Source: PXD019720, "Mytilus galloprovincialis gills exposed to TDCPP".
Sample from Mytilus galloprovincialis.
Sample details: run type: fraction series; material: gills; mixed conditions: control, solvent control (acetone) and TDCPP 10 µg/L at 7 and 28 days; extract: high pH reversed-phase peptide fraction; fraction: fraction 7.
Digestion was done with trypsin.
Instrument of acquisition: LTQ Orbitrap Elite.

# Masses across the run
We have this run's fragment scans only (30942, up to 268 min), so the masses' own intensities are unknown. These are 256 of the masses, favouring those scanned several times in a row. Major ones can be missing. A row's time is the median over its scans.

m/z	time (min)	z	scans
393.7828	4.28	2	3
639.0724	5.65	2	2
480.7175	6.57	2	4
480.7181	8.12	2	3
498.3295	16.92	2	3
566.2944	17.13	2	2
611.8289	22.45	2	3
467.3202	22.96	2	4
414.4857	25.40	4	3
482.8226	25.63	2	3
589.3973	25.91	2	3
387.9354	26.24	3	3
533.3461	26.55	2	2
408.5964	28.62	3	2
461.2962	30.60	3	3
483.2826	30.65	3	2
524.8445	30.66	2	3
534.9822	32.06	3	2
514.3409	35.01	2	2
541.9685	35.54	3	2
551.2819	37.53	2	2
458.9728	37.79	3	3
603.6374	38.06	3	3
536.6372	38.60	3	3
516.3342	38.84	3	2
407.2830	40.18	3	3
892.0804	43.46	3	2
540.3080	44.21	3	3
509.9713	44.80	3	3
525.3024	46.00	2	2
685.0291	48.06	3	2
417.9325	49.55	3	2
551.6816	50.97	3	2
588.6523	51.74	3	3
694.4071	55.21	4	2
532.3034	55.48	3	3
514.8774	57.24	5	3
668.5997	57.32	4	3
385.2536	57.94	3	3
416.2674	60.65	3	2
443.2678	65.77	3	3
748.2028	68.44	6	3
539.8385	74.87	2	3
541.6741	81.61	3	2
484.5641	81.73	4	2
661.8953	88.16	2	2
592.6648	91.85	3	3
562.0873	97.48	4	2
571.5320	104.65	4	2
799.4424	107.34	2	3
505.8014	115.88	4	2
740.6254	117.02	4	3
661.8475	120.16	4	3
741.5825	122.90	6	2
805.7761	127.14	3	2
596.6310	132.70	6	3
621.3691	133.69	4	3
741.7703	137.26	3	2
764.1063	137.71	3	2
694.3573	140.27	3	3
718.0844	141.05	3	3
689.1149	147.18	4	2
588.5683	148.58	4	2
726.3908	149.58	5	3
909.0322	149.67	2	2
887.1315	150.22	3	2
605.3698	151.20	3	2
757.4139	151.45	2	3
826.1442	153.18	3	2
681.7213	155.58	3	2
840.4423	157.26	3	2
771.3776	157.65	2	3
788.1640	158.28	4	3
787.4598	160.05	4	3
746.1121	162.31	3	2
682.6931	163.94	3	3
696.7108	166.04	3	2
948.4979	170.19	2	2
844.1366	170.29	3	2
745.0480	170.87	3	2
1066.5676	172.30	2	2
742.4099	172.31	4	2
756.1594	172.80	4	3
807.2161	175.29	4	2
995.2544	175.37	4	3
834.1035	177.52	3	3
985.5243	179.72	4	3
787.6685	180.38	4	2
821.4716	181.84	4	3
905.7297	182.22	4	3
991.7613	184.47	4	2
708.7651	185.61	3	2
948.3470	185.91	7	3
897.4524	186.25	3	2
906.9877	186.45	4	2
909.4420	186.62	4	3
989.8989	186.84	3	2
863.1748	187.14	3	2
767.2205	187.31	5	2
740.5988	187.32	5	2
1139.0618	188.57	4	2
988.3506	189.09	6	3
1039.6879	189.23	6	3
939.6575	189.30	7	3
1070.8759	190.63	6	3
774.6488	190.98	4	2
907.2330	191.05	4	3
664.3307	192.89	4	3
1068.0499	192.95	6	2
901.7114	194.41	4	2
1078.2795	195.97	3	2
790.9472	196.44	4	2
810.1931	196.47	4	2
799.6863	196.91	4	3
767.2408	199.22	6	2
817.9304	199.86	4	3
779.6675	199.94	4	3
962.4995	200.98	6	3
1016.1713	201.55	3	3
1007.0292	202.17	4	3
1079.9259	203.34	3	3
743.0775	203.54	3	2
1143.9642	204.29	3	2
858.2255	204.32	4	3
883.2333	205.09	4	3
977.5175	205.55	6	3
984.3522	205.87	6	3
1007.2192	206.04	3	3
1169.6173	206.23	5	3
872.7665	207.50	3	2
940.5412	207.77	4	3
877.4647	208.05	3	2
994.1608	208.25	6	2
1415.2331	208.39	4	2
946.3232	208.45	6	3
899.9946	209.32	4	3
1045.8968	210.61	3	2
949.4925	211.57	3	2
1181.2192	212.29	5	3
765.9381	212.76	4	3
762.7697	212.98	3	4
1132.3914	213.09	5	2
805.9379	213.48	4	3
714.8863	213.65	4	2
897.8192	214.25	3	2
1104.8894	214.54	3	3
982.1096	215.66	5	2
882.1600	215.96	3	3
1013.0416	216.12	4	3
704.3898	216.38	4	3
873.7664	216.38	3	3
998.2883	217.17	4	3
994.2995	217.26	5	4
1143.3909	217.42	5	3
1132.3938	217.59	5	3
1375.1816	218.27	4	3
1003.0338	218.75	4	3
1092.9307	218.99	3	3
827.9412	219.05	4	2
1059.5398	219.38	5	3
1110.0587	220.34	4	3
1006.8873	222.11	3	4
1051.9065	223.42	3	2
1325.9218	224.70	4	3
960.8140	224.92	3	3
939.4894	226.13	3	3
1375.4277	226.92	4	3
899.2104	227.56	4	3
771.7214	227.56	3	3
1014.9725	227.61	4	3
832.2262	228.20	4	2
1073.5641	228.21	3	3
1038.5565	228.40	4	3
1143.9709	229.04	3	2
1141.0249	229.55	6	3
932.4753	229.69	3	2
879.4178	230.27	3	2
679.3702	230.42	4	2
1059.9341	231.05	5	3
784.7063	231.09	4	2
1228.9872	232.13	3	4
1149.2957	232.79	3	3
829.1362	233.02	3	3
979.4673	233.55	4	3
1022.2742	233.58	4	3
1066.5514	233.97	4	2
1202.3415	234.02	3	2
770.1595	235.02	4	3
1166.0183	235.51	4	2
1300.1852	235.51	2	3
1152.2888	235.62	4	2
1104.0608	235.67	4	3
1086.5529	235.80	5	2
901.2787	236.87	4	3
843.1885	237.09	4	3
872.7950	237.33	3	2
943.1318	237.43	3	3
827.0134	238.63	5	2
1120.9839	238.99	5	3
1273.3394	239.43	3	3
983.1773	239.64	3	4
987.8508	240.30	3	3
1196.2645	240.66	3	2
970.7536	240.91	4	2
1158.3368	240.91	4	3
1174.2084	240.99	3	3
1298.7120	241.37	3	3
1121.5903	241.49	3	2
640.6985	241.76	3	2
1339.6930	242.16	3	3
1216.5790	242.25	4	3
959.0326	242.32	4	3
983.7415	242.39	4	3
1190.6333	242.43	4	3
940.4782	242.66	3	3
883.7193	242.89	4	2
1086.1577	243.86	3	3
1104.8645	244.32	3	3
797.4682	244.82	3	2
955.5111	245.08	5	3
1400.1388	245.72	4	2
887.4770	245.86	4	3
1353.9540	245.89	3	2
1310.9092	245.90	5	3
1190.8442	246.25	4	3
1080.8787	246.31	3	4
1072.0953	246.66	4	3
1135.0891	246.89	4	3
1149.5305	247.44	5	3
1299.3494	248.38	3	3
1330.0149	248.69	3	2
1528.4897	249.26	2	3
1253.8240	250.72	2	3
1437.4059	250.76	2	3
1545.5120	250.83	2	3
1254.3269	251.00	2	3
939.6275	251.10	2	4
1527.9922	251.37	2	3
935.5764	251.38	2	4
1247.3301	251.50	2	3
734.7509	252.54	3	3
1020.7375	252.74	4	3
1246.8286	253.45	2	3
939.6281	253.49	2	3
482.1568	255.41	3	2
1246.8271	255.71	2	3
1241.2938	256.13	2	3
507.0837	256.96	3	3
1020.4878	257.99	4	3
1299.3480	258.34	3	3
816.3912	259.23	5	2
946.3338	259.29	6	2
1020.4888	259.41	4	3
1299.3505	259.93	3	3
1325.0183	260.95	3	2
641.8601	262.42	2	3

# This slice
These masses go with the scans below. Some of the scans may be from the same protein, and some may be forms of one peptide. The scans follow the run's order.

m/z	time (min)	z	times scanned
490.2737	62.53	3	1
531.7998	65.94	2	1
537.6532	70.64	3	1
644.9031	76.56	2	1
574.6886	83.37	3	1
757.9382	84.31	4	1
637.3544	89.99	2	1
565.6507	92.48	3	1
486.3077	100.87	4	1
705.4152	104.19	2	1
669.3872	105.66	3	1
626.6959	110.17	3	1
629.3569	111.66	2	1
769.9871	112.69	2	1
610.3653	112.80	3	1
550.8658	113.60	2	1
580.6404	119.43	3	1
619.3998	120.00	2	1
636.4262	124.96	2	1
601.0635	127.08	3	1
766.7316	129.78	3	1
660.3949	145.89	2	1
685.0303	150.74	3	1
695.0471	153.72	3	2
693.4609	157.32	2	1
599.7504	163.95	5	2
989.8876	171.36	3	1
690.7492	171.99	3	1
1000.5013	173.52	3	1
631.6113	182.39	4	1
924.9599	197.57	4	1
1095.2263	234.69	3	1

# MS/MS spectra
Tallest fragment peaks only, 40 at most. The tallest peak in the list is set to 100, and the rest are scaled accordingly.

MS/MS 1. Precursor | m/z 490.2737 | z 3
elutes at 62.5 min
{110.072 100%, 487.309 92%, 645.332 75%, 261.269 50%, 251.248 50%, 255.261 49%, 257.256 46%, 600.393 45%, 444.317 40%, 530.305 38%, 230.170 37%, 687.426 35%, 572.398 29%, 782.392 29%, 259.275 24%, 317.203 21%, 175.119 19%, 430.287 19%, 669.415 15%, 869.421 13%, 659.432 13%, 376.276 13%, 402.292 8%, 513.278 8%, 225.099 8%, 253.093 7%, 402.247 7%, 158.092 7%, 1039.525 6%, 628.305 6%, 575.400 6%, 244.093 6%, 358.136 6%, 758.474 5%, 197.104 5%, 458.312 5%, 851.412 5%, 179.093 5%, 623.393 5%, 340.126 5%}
Assignment: (+229.16)-SLGLSHDQNLR - near certain
Fragment assignments: 110.072 = H immonium | 158.092 = y1-NH3 | 175.119 = y1 | 197.104 = SH-CO internal | 225.099 = SH internal | 230.170 = tag ion | 244.093 = DQ internal | 253.093 = HD internal | 317.203 = b1 | 340.126 = SHD internal | 358.136 = DQN internal | 402.247 = y3 | 402.292 = a2 | 430.287 = b2 | 487.309 = b3 | 513.278 = y4-NH3 | 530.305 = y4 | 572.398 = a4 | 600.393 = b4 | 628.305 = y5-NH3 | 645.332 = y5 | 659.432 = a5 | 669.415 = b5-H2O | 687.426 = b5 | 782.392 = y6 | 851.412 = y7-H2O | 869.421 = y7 | 1039.525 = y9

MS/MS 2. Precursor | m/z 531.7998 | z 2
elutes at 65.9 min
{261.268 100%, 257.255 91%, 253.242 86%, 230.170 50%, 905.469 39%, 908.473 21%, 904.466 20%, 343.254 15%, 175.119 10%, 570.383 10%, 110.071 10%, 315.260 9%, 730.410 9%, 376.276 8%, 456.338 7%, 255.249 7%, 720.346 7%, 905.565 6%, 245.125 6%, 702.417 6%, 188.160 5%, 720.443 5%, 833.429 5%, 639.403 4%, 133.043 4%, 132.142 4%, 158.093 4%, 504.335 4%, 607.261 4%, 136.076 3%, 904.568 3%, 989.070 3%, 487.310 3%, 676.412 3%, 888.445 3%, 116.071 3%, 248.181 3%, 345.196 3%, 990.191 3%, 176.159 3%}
Assignment: (+229.16)-LLNC(+57.02)ASR - very likely
Fragment assignments: 133.043 = C(cam) immonium | 158.093 = y1-NH3 | 175.119 = y1 | 230.170 = tag ion | 245.125 = y2-NH3 | 315.260 = a1 | 343.254 = b1 | 456.338 = b2 | 570.383 = b3 | 607.261 = y5 | 702.417 = a4 | 720.346 = y6 | 730.410 = b4

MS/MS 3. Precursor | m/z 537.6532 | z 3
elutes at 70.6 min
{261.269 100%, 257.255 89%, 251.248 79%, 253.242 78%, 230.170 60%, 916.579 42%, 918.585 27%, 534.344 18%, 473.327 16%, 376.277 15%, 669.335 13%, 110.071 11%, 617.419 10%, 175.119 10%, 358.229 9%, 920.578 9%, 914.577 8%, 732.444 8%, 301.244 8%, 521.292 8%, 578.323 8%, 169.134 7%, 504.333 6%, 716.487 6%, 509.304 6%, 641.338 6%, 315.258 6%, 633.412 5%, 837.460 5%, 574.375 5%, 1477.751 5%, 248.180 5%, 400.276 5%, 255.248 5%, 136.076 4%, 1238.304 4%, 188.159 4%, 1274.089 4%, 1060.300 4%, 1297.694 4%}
Assignment: (+229.16)-HAAC(+57.02)PVLVGTK(+229.16) - very likely
Fragment assignments: 110.071 = H immonium | 230.170 = tag ion | 376.277 = y1 | 509.304 = b3 | 534.344 = y3 | 633.412 = y4 | 641.338 = a4 | 669.335 = b4

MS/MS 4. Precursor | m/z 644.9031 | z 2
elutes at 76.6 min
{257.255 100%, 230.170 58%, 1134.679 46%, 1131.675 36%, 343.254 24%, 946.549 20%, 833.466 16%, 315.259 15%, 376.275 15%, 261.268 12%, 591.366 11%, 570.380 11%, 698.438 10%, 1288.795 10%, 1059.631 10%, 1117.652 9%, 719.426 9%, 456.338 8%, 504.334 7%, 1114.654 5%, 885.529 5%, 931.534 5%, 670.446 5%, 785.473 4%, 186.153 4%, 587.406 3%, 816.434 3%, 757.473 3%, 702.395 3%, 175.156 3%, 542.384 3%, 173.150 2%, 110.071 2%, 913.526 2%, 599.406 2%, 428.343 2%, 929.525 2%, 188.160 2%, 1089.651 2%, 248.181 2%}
Assignment: (+229.16)-LLNQQSK(+229.16) - toss-up / (+229.16)-LINQQSK(+229.16) - toss-up / (+229.16)-LLNQSQK(+229.16) - long shot
Fragment assignments for the first candidate: 230.170 = tag ion | 315.259 = a1 | 343.254 = b1 | 376.275 = y1 | 428.343 = a2 | 456.338 = b2 | 542.384 = a3 | 570.380 = b3 | 591.366 = y3 | 670.446 = a4 | 698.438 = b4 | 702.395 = y4-NH3 | 719.426 = y4 | 816.434 = y5-NH3 | 833.466 = y5 | 885.529 = a6 | 913.526 = b6 | 929.525 = y6-NH3 | 946.549 = y6 | 1288.795 = p

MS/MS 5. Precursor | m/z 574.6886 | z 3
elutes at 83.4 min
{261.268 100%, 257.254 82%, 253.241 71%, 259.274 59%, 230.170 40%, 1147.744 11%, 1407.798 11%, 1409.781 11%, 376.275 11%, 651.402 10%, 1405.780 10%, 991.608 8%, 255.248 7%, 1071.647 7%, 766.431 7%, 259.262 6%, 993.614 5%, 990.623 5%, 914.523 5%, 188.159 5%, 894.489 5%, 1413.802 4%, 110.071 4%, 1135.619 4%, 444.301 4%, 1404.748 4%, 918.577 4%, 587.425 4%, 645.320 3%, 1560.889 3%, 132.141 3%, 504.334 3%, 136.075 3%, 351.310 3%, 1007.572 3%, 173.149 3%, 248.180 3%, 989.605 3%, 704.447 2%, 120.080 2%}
Assignment: (+229.16)-K(+229.16)QIQDFQK(+229.16) - very likely
Fragment assignments: 120.080 = F immonium | 230.170 = tag ion | 376.275 = y1 | 504.334 = y2 | 587.425 = b1 | 651.402 = y3 | 766.431 = y4 | 894.489 = y5 | 1007.572 = y6 | 1071.647 = b5 | 1135.619 = y7

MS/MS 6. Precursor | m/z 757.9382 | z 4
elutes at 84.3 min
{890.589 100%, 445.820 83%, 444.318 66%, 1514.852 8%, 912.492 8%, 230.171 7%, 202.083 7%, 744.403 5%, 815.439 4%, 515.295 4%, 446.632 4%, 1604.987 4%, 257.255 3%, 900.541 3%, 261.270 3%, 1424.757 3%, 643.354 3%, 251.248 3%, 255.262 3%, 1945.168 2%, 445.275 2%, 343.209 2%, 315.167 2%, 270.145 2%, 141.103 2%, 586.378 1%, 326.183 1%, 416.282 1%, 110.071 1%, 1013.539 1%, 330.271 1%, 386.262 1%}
Assignment: SNILDK(+229.16)PIHK(+229.16)PTAAATPATQATPAR - very likely
Fragment assignments: 110.071 = H immonium | 202.083 = b2 | 230.171 = tag ion | 315.167 = b3 | 326.183 = y3-NH3 | 343.209 = y3 | 515.295 = y5 | 643.354 = y6 | 744.403 = y7 | 815.439 = y8 | 900.541 = b6 | 912.492 = y9 | 1013.539 = y10 | 1424.757 = y15 | 1604.987 = b10 | 1945.168 = b14

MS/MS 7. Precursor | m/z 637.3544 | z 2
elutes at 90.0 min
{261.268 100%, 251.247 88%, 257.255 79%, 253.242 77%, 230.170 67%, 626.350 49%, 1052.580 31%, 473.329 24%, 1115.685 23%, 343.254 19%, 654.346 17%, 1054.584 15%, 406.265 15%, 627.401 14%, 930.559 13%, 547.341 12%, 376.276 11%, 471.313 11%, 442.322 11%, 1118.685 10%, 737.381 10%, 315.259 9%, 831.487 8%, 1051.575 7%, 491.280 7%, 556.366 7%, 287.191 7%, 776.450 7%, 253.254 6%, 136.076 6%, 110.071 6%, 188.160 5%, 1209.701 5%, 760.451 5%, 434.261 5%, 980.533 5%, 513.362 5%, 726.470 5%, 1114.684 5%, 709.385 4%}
Assignment: (+229.16)-GFGYM(+15.99)PK(+229.16) - very likely
Fragment assignments: 136.076 = Y immonium | 230.170 = tag ion | 287.191 = b1 | 376.276 = y1 | 406.265 = a2 | 434.261 = b2 | 473.329 = y2 | 491.280 = b3 | 556.366 = y3-CH4SO | 626.350 = a4 | 654.346 = b4 | 737.381 = b5-CH4SO | 776.450 = y5-CH4SO

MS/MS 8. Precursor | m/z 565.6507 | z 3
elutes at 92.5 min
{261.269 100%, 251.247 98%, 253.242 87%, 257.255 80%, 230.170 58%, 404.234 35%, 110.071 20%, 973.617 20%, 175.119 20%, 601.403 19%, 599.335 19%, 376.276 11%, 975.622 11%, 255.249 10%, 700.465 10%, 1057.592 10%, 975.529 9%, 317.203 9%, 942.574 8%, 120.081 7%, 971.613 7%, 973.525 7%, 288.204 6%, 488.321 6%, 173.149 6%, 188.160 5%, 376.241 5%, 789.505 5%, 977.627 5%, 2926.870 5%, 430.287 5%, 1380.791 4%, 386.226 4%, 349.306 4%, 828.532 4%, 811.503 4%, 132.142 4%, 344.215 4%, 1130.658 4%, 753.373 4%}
Assignment: (+229.16)-SSPHDNQVLSIIR - near certain
Fragment assignments: 110.071 = H immonium | 175.119 = y1 | 230.170 = tag ion | 288.204 = y2 | 317.203 = b1 | 376.241 = a2 | 386.226 = b2-H2O | 404.234 = b2 | 488.321 = y4 | 601.403 = y5 | 700.465 = y6 | 753.373 = b5 | 811.503 = y7-NH3 | 828.532 = y7 | 942.574 = y8 | 1057.592 = y9

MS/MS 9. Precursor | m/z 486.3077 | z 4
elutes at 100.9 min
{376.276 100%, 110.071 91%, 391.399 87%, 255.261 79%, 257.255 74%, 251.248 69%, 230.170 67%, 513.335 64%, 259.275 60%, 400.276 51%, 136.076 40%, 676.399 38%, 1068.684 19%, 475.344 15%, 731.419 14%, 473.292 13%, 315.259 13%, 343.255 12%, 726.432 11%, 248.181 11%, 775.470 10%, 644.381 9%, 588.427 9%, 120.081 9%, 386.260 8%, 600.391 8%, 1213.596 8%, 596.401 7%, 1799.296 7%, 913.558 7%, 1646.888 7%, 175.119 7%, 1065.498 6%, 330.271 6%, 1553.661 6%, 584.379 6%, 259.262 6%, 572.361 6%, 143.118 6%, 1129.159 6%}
Assignment: (+229.16)-IGPVK(+229.16)DVVYHK(+229.16) - near certain
Fragment assignments: 110.071 = H immonium | 136.076 = Y immonium | 230.170 = tag ion | 315.259 = a1 | 343.255 = b1 | 376.276 = y1 | 400.276 = b2 | 473.292 = K(+229.16)D internal | 513.335 = y2 | 572.361 = VK(+229.16)D internal | 584.379 = b7^2 | 596.401 = b4 | 676.399 = y3 | 775.470 = y4 | 1068.684 = b6

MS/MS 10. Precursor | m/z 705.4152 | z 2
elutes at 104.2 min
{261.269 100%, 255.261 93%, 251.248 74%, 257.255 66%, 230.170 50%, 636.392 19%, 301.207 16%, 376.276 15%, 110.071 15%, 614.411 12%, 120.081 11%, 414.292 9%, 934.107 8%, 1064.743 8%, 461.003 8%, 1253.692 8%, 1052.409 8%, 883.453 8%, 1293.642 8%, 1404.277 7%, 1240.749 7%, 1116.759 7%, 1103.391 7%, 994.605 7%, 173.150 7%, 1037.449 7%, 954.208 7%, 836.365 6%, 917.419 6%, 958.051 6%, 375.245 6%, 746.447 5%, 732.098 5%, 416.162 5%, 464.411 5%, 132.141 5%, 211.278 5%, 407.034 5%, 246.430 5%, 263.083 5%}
Assignment: (+229.16)-AIISC(+57.02)PYK(+229.16) - likely
Fragment assignments: 230.170 = tag ion | 301.207 = b1 | 376.276 = y1 | 414.292 = b2 | 614.411 = b4 | 636.392 = y3 | 883.453 = y5

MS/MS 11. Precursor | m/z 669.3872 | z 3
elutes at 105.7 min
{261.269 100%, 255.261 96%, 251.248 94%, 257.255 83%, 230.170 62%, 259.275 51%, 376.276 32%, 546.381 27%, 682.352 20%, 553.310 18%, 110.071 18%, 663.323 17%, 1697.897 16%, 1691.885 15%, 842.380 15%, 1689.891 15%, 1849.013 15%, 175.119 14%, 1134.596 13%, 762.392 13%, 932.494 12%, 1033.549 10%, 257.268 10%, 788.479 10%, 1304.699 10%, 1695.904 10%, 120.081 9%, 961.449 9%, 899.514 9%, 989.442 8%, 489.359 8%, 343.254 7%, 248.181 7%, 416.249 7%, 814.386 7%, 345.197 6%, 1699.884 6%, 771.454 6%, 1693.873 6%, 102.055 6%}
Assignment: (+229.16)-DK(+229.16)GITTGLVTQMQR - very likely
Fragment assignments: 175.119 = y1 | 230.170 = tag ion | 345.197 = b1 | 663.323 = y5 | 762.392 = y6 | 932.494 = y8 | 1033.549 = y9 | 1134.596 = y10 | 1304.699 = y12
Probably co-isolated: (+229.16)-WHEC(+57.02)FVQNQGLK(+229.16) (3+, m/z 668.69): 376.276 = y1 | 489.359 = y2 | 546.381 = y3 | 553.310 = b2 | 682.352 = b3 | 788.479 = y5 | 842.380 = b4

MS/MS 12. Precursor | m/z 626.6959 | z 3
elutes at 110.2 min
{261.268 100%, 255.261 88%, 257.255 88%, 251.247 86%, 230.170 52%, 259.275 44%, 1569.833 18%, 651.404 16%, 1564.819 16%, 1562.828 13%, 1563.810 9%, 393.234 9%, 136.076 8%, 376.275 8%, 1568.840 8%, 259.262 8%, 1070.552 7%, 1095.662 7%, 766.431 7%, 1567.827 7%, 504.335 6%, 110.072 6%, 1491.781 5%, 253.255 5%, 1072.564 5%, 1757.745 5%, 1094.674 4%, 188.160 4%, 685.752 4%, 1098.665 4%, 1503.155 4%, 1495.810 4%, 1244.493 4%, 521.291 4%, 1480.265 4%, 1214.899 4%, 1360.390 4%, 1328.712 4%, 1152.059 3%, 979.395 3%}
Assignment: (+229.16)-YQSFK(+229.16)DFQK(+229.16) - very likely
Fragment assignments: 136.076 = Y immonium | 230.170 = tag ion | 376.275 = y1 | 393.234 = b1 | 504.335 = y2 | 521.291 = b2 | 651.404 = y3 | 766.431 = y4

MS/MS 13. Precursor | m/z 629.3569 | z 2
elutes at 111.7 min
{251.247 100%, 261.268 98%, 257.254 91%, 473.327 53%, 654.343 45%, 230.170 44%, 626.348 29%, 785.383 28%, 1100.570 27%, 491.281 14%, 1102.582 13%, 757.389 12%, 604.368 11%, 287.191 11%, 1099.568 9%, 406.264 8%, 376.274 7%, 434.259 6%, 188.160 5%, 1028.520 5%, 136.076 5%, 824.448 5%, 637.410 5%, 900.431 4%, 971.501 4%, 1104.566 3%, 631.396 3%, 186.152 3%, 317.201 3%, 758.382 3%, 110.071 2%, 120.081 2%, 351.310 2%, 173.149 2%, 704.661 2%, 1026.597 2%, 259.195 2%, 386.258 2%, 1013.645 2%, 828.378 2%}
Relative to scan 7, the neutral mass is about 16.00 Da lighter. Shared peaks include that scan's b1, b2, b3, b4, y1 and y2.
Assignment: (+229.16)-GFGYMPK(+229.16) - near certain
Fragment assignments: 120.081 = F immonium | 136.076 = Y immonium | 230.170 = tag ion | 259.195 = a1 | 287.191 = b1 | 376.274 = y1 | 406.264 = a2 | 434.259 = b2 | 473.327 = y2 | 491.281 = b3 | 604.368 = y3 | 626.348 = a4 | 654.343 = b4 | 757.389 = a5 | 785.383 = b5 | 824.448 = y5

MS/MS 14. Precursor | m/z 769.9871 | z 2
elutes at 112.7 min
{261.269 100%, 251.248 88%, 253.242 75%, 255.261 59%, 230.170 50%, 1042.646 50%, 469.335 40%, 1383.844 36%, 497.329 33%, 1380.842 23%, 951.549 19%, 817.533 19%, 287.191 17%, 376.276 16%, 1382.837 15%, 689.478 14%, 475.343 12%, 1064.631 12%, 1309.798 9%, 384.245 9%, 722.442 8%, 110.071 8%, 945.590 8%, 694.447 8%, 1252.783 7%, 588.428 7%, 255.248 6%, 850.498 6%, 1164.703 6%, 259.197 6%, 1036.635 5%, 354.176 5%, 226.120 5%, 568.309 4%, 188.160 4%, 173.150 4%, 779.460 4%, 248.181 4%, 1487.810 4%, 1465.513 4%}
Assignment: (+229.16)-GPLPQGATIVK(+229.16) - near certain
Fragment assignments: 230.170 = tag ion | 259.197 = a1 | 287.191 = b1 | 354.176 = PQGA internal | 376.276 = y1 | 384.245 = b2 | 469.335 = a3 | 475.343 = y2 | 497.329 = b3 | 568.309 = PQGATI internal | 588.428 = y3 | 689.478 = y4 | 694.447 = a5 | 722.442 = b5 | 779.460 = b6 | 817.533 = y6 | 850.498 = b7 | 945.590 = y7 | 951.549 = b8 | 1036.635 = a9 | 1042.646 = y8 | 1064.631 = b9 | 1252.783 = y10

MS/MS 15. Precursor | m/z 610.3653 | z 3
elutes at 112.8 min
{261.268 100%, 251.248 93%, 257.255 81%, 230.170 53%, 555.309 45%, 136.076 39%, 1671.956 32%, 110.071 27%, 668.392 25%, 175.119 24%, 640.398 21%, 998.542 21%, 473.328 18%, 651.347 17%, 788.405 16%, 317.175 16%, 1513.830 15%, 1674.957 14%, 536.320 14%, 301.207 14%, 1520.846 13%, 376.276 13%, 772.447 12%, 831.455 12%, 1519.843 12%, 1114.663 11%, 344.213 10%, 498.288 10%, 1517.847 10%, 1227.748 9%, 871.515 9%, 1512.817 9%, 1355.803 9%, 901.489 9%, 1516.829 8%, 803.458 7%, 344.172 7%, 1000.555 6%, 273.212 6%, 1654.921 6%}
Assignment: (+229.16)-NAGK(+229.16)EVGLQIWR - very likely
Fragment assignments: 175.119 = y1 | 230.170 = tag ion | 344.172 = y2-NH3 | 344.213 = b1 | 772.447 = y6 | 871.515 = y7 | 1000.555 = y8 | 1114.663 = b7 | 1227.748 = b8 | 1355.803 = b9

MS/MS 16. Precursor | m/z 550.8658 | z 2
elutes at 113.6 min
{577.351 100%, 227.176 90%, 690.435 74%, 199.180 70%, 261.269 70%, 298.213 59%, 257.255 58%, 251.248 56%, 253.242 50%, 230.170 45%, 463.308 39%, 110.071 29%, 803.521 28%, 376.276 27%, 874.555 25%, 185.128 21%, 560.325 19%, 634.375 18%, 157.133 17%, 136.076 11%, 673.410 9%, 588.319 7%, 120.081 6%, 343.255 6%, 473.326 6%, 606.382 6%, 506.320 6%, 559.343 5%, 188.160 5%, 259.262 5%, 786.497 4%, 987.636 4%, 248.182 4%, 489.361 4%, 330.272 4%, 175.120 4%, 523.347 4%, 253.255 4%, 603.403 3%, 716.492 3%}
Assignment: ILALLNSK(+229.16) - near certain
Fragment assignments: 157.133 = LA-CO internal | 185.128 = LA internal | 199.180 = a2 | 227.176 = b2 | 230.170 = tag ion | 298.213 = b3 | 376.276 = y1 | 463.308 = y2 | 559.343 = y3-H2O | 560.325 = y3-NH3 | 577.351 = y3 | 673.410 = y4-NH3 | 690.435 = y4 | 786.497 = y5-NH3 | 803.521 = y5 | 874.555 = y6 | 987.636 = y7

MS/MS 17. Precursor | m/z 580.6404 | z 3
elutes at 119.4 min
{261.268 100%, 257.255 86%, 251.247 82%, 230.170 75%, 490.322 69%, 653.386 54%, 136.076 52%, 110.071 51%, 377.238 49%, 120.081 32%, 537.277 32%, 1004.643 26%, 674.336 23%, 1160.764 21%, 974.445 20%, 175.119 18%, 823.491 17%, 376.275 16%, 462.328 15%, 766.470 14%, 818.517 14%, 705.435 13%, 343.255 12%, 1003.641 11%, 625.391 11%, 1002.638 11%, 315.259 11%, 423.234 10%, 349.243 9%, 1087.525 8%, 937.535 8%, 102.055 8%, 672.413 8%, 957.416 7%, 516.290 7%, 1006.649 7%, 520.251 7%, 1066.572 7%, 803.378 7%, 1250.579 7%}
Assignment: (+229.16)-FIYLGNEHNFTR - near certain
Fragment assignments: 102.055 = E immonium | 110.071 = H immonium | 120.081 = F immonium | 136.076 = Y immonium | 175.119 = y1 | 230.170 = tag ion | 349.243 = a1 | 377.238 = b1 | 423.234 = y3 | 462.328 = a2 | 490.322 = b2 | 520.251 = y4-NH3 | 537.277 = y4 | 625.391 = a3 | 653.386 = b3 | 674.336 = y5 | 766.470 = b4 | 803.378 = y6 | 823.491 = b5 | 937.535 = b6 | 957.416 = y8-NH3 | 974.445 = y8 | 1066.572 = b7 | 1087.525 = y9

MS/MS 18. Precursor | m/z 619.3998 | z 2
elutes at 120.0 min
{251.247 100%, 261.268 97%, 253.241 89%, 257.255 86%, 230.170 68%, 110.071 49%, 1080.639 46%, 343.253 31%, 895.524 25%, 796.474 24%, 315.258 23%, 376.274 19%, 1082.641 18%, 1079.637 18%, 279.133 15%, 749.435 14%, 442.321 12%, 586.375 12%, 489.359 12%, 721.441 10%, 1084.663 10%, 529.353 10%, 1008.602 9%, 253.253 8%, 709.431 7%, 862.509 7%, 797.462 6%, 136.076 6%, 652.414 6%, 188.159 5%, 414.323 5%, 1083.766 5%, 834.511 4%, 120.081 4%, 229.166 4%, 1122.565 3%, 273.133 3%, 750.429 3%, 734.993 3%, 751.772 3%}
Assignment: (+229.16)-LVSGYLK(+229.16) - near certain
Fragment assignments: 136.076 = Y immonium | 230.170 = tag ion | 315.258 = a1 | 343.253 = b1 | 376.274 = y1 | 414.323 = a2 | 442.321 = b2 | 489.359 = y2 | 529.353 = b3 | 586.375 = b4 | 721.441 = a5 | 749.435 = b5 | 796.474 = y5

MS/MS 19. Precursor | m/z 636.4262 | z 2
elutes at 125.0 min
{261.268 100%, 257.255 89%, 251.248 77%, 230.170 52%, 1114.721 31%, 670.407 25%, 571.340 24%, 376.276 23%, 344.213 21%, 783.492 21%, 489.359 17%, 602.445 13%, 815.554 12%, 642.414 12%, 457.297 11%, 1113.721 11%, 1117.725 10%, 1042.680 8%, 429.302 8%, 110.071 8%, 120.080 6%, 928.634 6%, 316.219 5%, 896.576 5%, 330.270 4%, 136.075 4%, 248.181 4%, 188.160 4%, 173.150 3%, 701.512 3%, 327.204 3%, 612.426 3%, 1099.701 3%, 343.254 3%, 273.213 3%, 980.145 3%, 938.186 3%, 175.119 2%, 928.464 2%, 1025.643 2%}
Assignment: (+229.16)-NINVILK(+229.16) - near certain
Fragment assignments: 230.170 = tag ion | 316.219 = a1 | 327.204 = INV internal | 344.213 = b1 | 376.276 = y1 | 429.302 = a2 | 457.297 = b2 | 489.359 = y2 | 571.340 = b3 | 602.445 = y3 | 642.414 = a4 | 670.407 = b4 | 701.512 = y4 | 783.492 = b5 | 815.554 = y5 | 896.576 = b6 | 928.634 = y6

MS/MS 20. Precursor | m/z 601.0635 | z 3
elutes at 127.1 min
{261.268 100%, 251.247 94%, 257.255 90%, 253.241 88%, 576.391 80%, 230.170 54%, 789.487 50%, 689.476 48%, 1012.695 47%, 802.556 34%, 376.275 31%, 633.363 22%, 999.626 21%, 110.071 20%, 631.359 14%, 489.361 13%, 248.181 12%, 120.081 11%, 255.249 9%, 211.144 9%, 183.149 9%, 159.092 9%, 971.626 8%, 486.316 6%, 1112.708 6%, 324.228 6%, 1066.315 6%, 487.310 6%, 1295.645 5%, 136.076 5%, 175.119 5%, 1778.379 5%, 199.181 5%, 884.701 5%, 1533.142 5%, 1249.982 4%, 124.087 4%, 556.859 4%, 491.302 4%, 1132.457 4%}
Assignment: (+229.16)-K(+229.16)SDPILISLK(+229.16) - near certain
Fragment assignments: 230.170 = tag ion | 324.228 = PIL internal | 376.275 = y1 | 489.361 = y2 | 556.859 = b6^2 | 576.391 = y3 | 689.476 = y4 | 789.487 = b3 | 802.556 = y5 | 971.626 = a5 | 999.626 = b5 | 1012.695 = y7 | 1112.708 = b6

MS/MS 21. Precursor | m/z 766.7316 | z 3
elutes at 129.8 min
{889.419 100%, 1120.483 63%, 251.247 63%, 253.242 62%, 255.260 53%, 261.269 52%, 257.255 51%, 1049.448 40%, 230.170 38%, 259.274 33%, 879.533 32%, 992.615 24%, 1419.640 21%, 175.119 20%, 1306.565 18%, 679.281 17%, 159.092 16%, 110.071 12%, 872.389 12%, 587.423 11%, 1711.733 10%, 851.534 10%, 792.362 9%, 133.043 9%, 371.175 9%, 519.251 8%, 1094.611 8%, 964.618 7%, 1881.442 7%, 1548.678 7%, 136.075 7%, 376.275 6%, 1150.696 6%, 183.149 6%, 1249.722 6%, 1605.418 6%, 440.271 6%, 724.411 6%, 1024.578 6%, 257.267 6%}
Assignment: (+229.16)-K(+229.16)YELWAC(+57.02)PLC(+57.02)NTER - near certain
Fragment assignments: 133.043 = C(cam) immonium | 136.075 = Y immonium | 159.092 = W immonium | 175.119 = y1 | 230.170 = tag ion | 371.175 = C(+57.02)PL internal | 440.271 = b3^2 | 519.251 = y4 | 587.423 = b1 | 679.281 = y5 | 792.362 = y6 | 851.534 = a3 | 872.389 = y7-NH3 | 879.533 = b3 | 889.419 = y7 | 964.618 = a4 | 992.615 = b4 | 1049.448 = y8 | 1120.483 = y9 | 1249.722 = b6 | 1306.565 = y10 | 1419.640 = y11 | 1548.678 = y12 | 1711.733 = y13

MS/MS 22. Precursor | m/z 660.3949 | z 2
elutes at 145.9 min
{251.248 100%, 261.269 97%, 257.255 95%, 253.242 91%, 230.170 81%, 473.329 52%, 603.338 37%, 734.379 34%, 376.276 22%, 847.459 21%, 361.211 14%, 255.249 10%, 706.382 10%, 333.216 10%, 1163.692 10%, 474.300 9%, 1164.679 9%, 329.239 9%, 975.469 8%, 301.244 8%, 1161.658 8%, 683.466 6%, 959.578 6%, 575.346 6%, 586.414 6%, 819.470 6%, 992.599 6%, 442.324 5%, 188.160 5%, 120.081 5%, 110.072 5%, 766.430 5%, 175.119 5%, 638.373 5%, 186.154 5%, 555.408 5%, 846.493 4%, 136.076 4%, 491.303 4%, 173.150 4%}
Assignment: (+229.16)-MLEMLPK(+229.16) - near certain
Fragment assignments: 230.170 = tag ion | 333.216 = a1 | 361.211 = b1 | 376.276 = y1 | 473.329 = y2 | 474.300 = b2 | 575.346 = a3 | 586.414 = y3 | 603.338 = b3 | 706.382 = a4 | 734.379 = b4 | 819.470 = a5 | 846.493 = y5 | 847.459 = b5 | 959.578 = y6

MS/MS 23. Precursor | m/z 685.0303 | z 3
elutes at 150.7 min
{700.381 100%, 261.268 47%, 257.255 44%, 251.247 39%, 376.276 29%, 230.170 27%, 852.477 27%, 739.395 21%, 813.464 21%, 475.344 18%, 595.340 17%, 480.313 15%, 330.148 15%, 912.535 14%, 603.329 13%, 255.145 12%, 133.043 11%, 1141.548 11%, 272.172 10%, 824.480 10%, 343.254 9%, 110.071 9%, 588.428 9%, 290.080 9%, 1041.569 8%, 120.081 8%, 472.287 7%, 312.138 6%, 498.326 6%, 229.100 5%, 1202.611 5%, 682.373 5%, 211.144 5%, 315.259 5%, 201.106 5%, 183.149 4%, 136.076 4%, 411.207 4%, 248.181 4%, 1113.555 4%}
Assignment: (+229.16)-LHN(+0.98)SGLC(+57.02)EVIPMTVPR - near certain
Fragment assignments: 110.071 = H immonium | 133.043 = C(cam) immonium | 183.149 = IP-CO internal | 201.106 = PM-CO internal | 211.144 = IP internal | 229.100 = PM internal | 230.170 = tag ion | 255.145 = y2-NH3 | 272.172 = y2 | 290.080 = C(+57.02)E internal | 312.138 = PMT-H2O internal | 315.259 = a1 | 330.148 = PMT internal | 343.254 = b1 | 472.287 = y4 | 480.313 = b2 | 595.340 = b3 | 603.329 = y5 | 682.373 = b4 | 700.381 = y6 | 739.395 = b5 | 813.464 = y7 | 824.480 = a6 | 852.477 = b6 | 912.535 = y8 | 1041.569 = y9 | 1113.555 = a8 | 1141.548 = b8

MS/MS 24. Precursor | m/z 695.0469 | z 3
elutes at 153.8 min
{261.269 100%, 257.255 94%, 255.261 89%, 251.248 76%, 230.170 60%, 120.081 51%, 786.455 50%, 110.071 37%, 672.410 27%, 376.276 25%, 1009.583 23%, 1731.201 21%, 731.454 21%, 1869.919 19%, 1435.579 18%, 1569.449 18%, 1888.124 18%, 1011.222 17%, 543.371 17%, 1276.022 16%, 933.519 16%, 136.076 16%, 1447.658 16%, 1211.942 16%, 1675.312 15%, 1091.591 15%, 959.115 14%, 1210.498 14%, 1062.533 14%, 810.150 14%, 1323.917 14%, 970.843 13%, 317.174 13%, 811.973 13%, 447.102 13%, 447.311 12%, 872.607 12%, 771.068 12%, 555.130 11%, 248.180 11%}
Assignment: (+229.16)-VTLENFASTC(+57.02)LGNAK(+229.16) - near certain
Fragment assignments: 120.081 = F immonium | 230.170 = tag ion | 376.276 = y1 | 447.311 = y2 | 543.371 = b3 | 672.410 = b4 | 731.454 = y5 | 786.455 = b5 | 933.519 = b6 | 1062.533 = y8-NH3 | 1091.591 = b8

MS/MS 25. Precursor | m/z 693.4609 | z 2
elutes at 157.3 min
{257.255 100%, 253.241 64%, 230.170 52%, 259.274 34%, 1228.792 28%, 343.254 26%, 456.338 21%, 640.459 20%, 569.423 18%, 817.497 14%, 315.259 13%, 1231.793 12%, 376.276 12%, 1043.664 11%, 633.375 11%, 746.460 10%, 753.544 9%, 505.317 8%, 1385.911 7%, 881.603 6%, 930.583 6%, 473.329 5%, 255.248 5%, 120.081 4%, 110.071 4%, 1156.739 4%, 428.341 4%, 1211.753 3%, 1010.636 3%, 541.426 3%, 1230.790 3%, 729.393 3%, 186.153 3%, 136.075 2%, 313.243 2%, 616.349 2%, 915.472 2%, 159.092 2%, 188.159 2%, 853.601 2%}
Assignment: (+229.16)-LLLAIQEK(+229.16) - toss-up / (+229.16)-LLLAIEQK(+229.16) - long shot
The order of two neighbouring residues is in doubt.
Fragment assignments for the first candidate: 230.170 = tag ion | 315.259 = a1 | 343.254 = b1 | 376.276 = y1 | 428.341 = a2 | 456.338 = b2 | 505.317 = y2 | 541.426 = a3 | 569.423 = b3 | 616.349 = y3-NH3 | 633.375 = y3 | 640.459 = b4 | 746.460 = y4 | 753.544 = b5 | 817.497 = y5 | 853.601 = a6 | 881.603 = b6 | 930.583 = y6 | 1010.636 = b7 | 1043.664 = y7 | 1385.911 = p

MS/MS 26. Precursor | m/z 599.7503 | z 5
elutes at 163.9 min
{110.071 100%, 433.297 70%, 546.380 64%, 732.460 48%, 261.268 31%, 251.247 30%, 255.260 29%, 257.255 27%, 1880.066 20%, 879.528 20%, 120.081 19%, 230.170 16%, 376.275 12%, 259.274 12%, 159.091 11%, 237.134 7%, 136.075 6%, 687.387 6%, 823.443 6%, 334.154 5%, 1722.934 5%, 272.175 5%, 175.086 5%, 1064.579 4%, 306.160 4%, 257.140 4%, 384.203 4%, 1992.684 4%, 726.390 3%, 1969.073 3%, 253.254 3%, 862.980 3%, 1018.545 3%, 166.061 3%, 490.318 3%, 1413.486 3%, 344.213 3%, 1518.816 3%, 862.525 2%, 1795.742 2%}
Assignment: (+229.16)-NK(+229.16)DSDK(+229.16)LLYDVHFWIGK(+229.16) - near certain
Fragment assignments: 110.071 = H immonium | 120.081 = F immonium | 136.075 = Y immonium | 159.091 = W immonium | 230.170 = tag ion | 237.134 = VH internal | 306.160 = FW-CO internal | 334.154 = FW internal | 344.213 = b1 | 376.275 = y1 | 384.203 = VHF internal | 433.297 = y2 | 546.380 = y3 | 732.460 = y4 | 879.528 = y5 | 1880.066 = b10

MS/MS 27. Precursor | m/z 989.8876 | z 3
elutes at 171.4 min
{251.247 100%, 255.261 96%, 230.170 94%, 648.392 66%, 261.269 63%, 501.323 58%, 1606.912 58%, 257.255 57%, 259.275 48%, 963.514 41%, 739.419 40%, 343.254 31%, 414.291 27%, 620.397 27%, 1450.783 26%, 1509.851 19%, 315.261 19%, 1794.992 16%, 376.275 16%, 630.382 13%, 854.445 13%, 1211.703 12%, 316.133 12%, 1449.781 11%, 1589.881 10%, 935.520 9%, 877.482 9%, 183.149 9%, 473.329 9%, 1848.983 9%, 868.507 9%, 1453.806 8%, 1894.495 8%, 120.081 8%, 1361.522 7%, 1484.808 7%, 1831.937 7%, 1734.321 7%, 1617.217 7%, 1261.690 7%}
Assignment: (+229.16)-IASFPMSPISTPANLK(+229.16)DYAEK(+229.16) - near certain
Fragment assignments: 120.081 = F immonium | 230.170 = tag ion | 315.261 = a1 | 316.133 = PMS internal | 343.254 = b1 | 376.275 = y1 | 414.291 = b2 | 473.329 = a3 | 501.323 = b3 | 620.397 = a4 | 630.382 = b4-H2O | 648.392 = b4 | 739.419 = y4 | 854.445 = y5 | 868.507 = PANLK(+229.16)D internal | 935.520 = a7 | 963.514 = b7 | 1211.703 = y6 | 1509.851 = y9 | 1589.881 = y10-NH3 | 1606.912 = y10 | 1794.992 = y12

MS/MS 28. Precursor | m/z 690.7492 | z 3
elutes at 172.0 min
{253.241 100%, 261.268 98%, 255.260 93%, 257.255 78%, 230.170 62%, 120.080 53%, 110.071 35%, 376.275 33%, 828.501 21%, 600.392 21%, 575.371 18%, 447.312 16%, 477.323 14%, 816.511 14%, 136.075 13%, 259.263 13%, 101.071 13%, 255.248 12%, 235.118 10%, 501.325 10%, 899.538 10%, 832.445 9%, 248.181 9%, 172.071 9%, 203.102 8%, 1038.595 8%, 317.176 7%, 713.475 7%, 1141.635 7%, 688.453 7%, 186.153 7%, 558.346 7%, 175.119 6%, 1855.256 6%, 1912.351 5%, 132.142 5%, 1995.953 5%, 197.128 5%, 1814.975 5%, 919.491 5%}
Assignment: (+229.16)-ASLVIDAANGIGAIQAK(+229.16) - near certain
Fragment assignments: 101.071 = Q immonium | 230.170 = tag ion | 376.275 = y1 | 447.312 = y2 | 501.325 = b3 | 558.346 = y3-NH3 | 575.371 = y3 | 600.392 = b4 | 688.453 = y4 | 713.475 = b5 | 816.511 = y6 | 828.501 = b6 | 899.538 = b7 | 1141.635 = b10

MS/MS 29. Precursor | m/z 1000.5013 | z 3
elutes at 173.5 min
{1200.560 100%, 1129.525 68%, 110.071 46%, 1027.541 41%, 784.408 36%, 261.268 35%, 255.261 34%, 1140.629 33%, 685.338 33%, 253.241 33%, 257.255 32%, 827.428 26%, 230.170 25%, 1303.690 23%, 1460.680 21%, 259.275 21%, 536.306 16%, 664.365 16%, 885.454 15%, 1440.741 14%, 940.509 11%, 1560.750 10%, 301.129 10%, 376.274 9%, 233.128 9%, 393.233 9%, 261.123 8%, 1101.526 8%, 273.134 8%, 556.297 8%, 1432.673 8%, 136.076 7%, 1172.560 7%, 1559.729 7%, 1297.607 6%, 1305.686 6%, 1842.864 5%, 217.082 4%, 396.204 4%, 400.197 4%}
Assignment: (+229.16)-YYEVTDEAPYVHYLSLYQC(+57.02)K(+229.16) - near certain
Fragment assignments: 110.071 = H immonium | 136.076 = Y immonium | 217.082 = TD internal | 230.170 = tag ion | 233.128 = PY-CO internal | 261.123 = PY internal | 273.134 = HY-CO internal | 301.129 = HY internal | 376.274 = y1 | 393.233 = b1 | 400.197 = YVH internal | 536.306 = y2 | 556.297 = b2 | 664.365 = y3 | 685.338 = b3 | 784.408 = b4 | 827.428 = y4 | 885.454 = b5 | 940.509 = y5 | 1027.541 = y6 | 1101.526 = a7 | 1129.525 = b7 | 1140.629 = y7 | 1172.560 = a8 | 1200.560 = b8 | 1297.607 = b9 | 1303.690 = y8 | 1432.673 = a10 | 1440.741 = y9 | 1460.680 = b10

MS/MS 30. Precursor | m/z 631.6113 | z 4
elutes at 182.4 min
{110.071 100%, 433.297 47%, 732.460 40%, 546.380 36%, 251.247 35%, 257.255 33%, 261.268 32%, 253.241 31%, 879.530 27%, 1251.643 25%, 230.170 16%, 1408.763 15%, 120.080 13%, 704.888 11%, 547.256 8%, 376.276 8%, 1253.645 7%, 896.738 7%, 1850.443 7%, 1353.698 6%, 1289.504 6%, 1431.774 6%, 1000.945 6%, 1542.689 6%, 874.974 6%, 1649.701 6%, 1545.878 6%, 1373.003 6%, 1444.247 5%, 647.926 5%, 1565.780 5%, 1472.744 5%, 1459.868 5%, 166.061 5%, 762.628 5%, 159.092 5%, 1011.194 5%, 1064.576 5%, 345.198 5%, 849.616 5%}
Relative to scan 26, the neutral mass is about 471.30 Da lighter. Shared peaks include that scan's y1, y2, y3, y4 and y5. Shifted by that mass: scan 26's b10 to 1408.763 (b8 here).
Assignment: (+229.16)-DSDK(+229.16)LLYDVHFWIGK(+229.16) - near certain
Fragment assignments: 110.071 = H immonium | 120.080 = F immonium | 159.092 = W immonium | 230.170 = tag ion | 345.198 = b1 | 376.276 = y1 | 433.297 = y2 | 546.380 = y3 | 547.256 = b3 | 704.888 = b8^2 | 732.460 = y4 | 879.530 = y5 | 1408.763 = b8

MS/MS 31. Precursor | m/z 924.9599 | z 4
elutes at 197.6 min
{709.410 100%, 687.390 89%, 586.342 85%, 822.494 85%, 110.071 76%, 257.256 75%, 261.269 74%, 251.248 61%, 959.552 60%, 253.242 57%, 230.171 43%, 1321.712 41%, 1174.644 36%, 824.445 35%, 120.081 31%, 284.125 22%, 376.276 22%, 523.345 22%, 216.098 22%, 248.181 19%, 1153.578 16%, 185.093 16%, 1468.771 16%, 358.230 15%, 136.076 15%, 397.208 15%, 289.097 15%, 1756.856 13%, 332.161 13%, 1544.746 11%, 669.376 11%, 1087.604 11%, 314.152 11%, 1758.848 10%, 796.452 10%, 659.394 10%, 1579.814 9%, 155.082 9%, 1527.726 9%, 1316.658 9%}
Assignment: (+229.16)-QIDTHNTNYIDPGELC(+57.02)QFFSQHLGEFK(+229.16) - near certain
Fragment assignments: 110.071 = H immonium | 120.081 = F immonium | 136.076 = Y immonium | 155.082 = PG internal | 216.098 = NT internal | 230.171 = tag ion | 284.125 = PGE internal | 289.097 = C(+57.02)Q internal | 358.230 = b1 | 376.276 = y1 | 397.208 = PGEL internal | 523.345 = y2 | 586.342 = b3 | 659.394 = a4 | 669.376 = b4-H2O | 687.390 = b4 | 709.410 = y4 | 796.452 = a5 | 822.494 = y5 | 824.445 = b5 | 959.552 = y6 | 1087.604 = y7 | 1153.578 = b8 | 1174.644 = y8 | 1316.658 = b9 | 1321.712 = y9 | 1468.771 = y10 | 1527.726 = b11-NH3 | 1544.746 = b11 | 1579.814 = y11-NH3 | 1756.856 = y12

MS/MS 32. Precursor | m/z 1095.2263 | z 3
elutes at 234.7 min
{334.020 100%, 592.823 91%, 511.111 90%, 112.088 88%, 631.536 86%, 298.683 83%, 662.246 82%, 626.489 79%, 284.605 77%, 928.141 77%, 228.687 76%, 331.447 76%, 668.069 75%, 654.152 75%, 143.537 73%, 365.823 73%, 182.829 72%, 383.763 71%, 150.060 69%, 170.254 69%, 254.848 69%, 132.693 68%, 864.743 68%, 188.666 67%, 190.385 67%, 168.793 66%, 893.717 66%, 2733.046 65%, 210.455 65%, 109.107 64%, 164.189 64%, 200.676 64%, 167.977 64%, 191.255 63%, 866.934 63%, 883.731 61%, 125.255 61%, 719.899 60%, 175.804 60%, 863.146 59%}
Assignment: no reliable match

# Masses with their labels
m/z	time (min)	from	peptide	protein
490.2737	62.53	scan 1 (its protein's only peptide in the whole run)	(+229.16)-SLGLSHDQNLR	Eukaryotic translation initiation factor 3 subunit M (A0A8B6FAS4) (rests on one peptide)
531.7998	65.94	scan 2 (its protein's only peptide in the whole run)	(+229.16)-LLNC(+57.02)ASR	Glutaminase (A0A8B6E6Y5) (rests on one peptide)
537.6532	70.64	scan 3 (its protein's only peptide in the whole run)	(+229.16)-HAAC(+57.02)PVLVGTK(+229.16)	procollagen-proline 4-dioxygenase (A0A8B6H0E6) (rests on one peptide)
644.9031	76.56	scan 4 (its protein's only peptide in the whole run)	(+229.16)-LLNQQSK(+229.16) (I or L uncertain)	Uncharacterized protein (A0A8B6GT57) (rests on one peptide)
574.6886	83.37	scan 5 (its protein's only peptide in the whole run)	(+229.16)-K(+229.16)QIQDFQK(+229.16)	EF-hand domain-containing protein (A0A8B6CPK8) (rests on one peptide)
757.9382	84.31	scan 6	SNILDK(+229.16)PIHK(+229.16)PTAAATPATQATPAR	Coronin-1B/1C/6 (A0A8B6EMU2)
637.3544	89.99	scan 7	(+229.16)-GFGYM(+15.99)PK(+229.16)	Coronin-1B/1C/6 (A0A8B6EMU2)
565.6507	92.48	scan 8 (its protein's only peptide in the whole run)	(+229.16)-SSPHDNQVLSIIR	Geranylgeranyl diphosphate synthase, type III (A0A8B6DDG7) (rests on one peptide)
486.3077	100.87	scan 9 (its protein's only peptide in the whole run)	(+229.16)-IGPVK(+229.16)DVVYHK(+229.16)	LIM zinc-binding domain-containing protein (A0A8B6G3C6) (rests on one peptide)
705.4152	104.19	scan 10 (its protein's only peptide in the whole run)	(+229.16)-AIISC(+57.02)PYK(+229.16) (uncertain)	TNF receptor-associated factor 3 (A0A8B6E4C6), if the peptide is right (rests on one peptide)
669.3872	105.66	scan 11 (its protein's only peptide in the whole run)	(+229.16)-DK(+229.16)GITTGLVTQMQR	FHA domain-containing protein (A0A8B6FS94) (rests on one peptide)
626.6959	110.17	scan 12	(+229.16)-YQSFK(+229.16)DFQK(+229.16)	RNA helicase (A0A8B6HFM6)
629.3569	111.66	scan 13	(+229.16)-GFGYMPK(+229.16)	Coronin-1B/1C/6 (A0A8B6EMU2)
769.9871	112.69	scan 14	(+229.16)-GPLPQGATIVK(+229.16)	Host cell factor (A0A8B6BJ44)
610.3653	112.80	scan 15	(+229.16)-NAGK(+229.16)EVGLQIWR	Actin-modulator (A0A8B6E885)
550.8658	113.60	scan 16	ILALLNSK(+229.16)	RNA helicase (A0A8B6HFM6)
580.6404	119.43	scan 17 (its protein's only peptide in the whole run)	(+229.16)-FIYLGNEHNFTR	Guanine deaminase (A0A8B6HCR3) (rests on one peptide)
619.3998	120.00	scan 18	(+229.16)-LVSGYLK(+229.16)	Phosphoacetylglucosamine mutase (A0A8B6DE11)
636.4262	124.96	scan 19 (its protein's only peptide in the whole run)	(+229.16)-NINVILK(+229.16)	Neuronal cell adhesion molecule (A0A8B6CBW5) (rests on one peptide)
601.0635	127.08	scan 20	(+229.16)-K(+229.16)SDPILISLK(+229.16)	Coronin-1B/1C/6 (A0A8B6EMU2)
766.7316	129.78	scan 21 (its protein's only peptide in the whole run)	(+229.16)-K(+229.16)YELWAC(+57.02)PLC(+57.02)NTER	Tripartite motif-containing protein 36 (A0A8B6FRK6) (rests on one peptide)
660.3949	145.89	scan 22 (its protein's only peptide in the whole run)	(+229.16)-MLEMLPK(+229.16)	Leucyl aminopeptidase (A0A8B6EE03) (rests on one peptide)
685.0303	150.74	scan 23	(+229.16)-LHN(+0.98)SGLC(+57.02)EVIPMTVPR	Coronin-1B/1C/6 (A0A8B6EMU2)
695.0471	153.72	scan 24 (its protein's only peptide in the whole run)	(+229.16)-VTLENFASTC(+57.02)LGNAK(+229.16)	VWFD domain-containing protein (A0A8B6EWL7) (rests on one peptide)
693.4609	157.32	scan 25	(+229.16)-LLLAIQEK(+229.16) (uncertain)	-
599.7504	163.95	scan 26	(+229.16)-NK(+229.16)DSDK(+229.16)LLYDVHFWIGK(+229.16)	Actin-modulator (A0A8B6E885)
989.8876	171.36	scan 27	(+229.16)-IASFPMSPISTPANLK(+229.16)DYAEK(+229.16)	Uncharacterized protein (A0A8B6FGF4)
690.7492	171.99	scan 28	(+229.16)-ASLVIDAANGIGAIQAK(+229.16)	Phosphoacetylglucosamine mutase (A0A8B6DE11)
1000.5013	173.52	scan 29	(+229.16)-YYEVTDEAPYVHYLSLYQC(+57.02)K(+229.16)	Coronin-1B/1C/6 (A0A8B6EMU2)
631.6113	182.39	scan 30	(+229.16)-DSDK(+229.16)LLYDVHFWIGK(+229.16)	Actin-modulator (A0A8B6E885)
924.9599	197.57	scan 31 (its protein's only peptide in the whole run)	(+229.16)-QIDTHNTNYIDPGELC(+57.02)QFFSQHLGEFK(+229.16)	EF-hand domain-containing protein (A0A8B6DN95) (rests on one peptide)
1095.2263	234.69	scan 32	unknown	-

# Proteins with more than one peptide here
- Scans 6, 7, 13, 20, 23 and 29: 5 peptides of Coronin-1B/1C/6 (MGAL_10B050757, A0A8B6EMU2). These scans cover residues 81-100, 105-111, 127-142, 172-181 and 198-222 of its 303 residues.
- Scans 12 and 16: 2 peptides of RNA helicase (MGAL_10B028600, A0A8B6HFM6). These scans cover residues 204-211 and 358-366 of its 455 residues.
- Scans 15, 26 and 30: 3 peptides of Actin-modulator (MGAL_10B092197A, A0A8B6E885). These scans cover residues 41-52 and 83-99 of its 368 residues.
- Scans 18 and 28: 2 peptides of Phosphoacetylglucosamine mutase (MGAL_10B002635, A0A8B6DE11). These scans cover residues 256-272 and 536-542 of its 591 residues.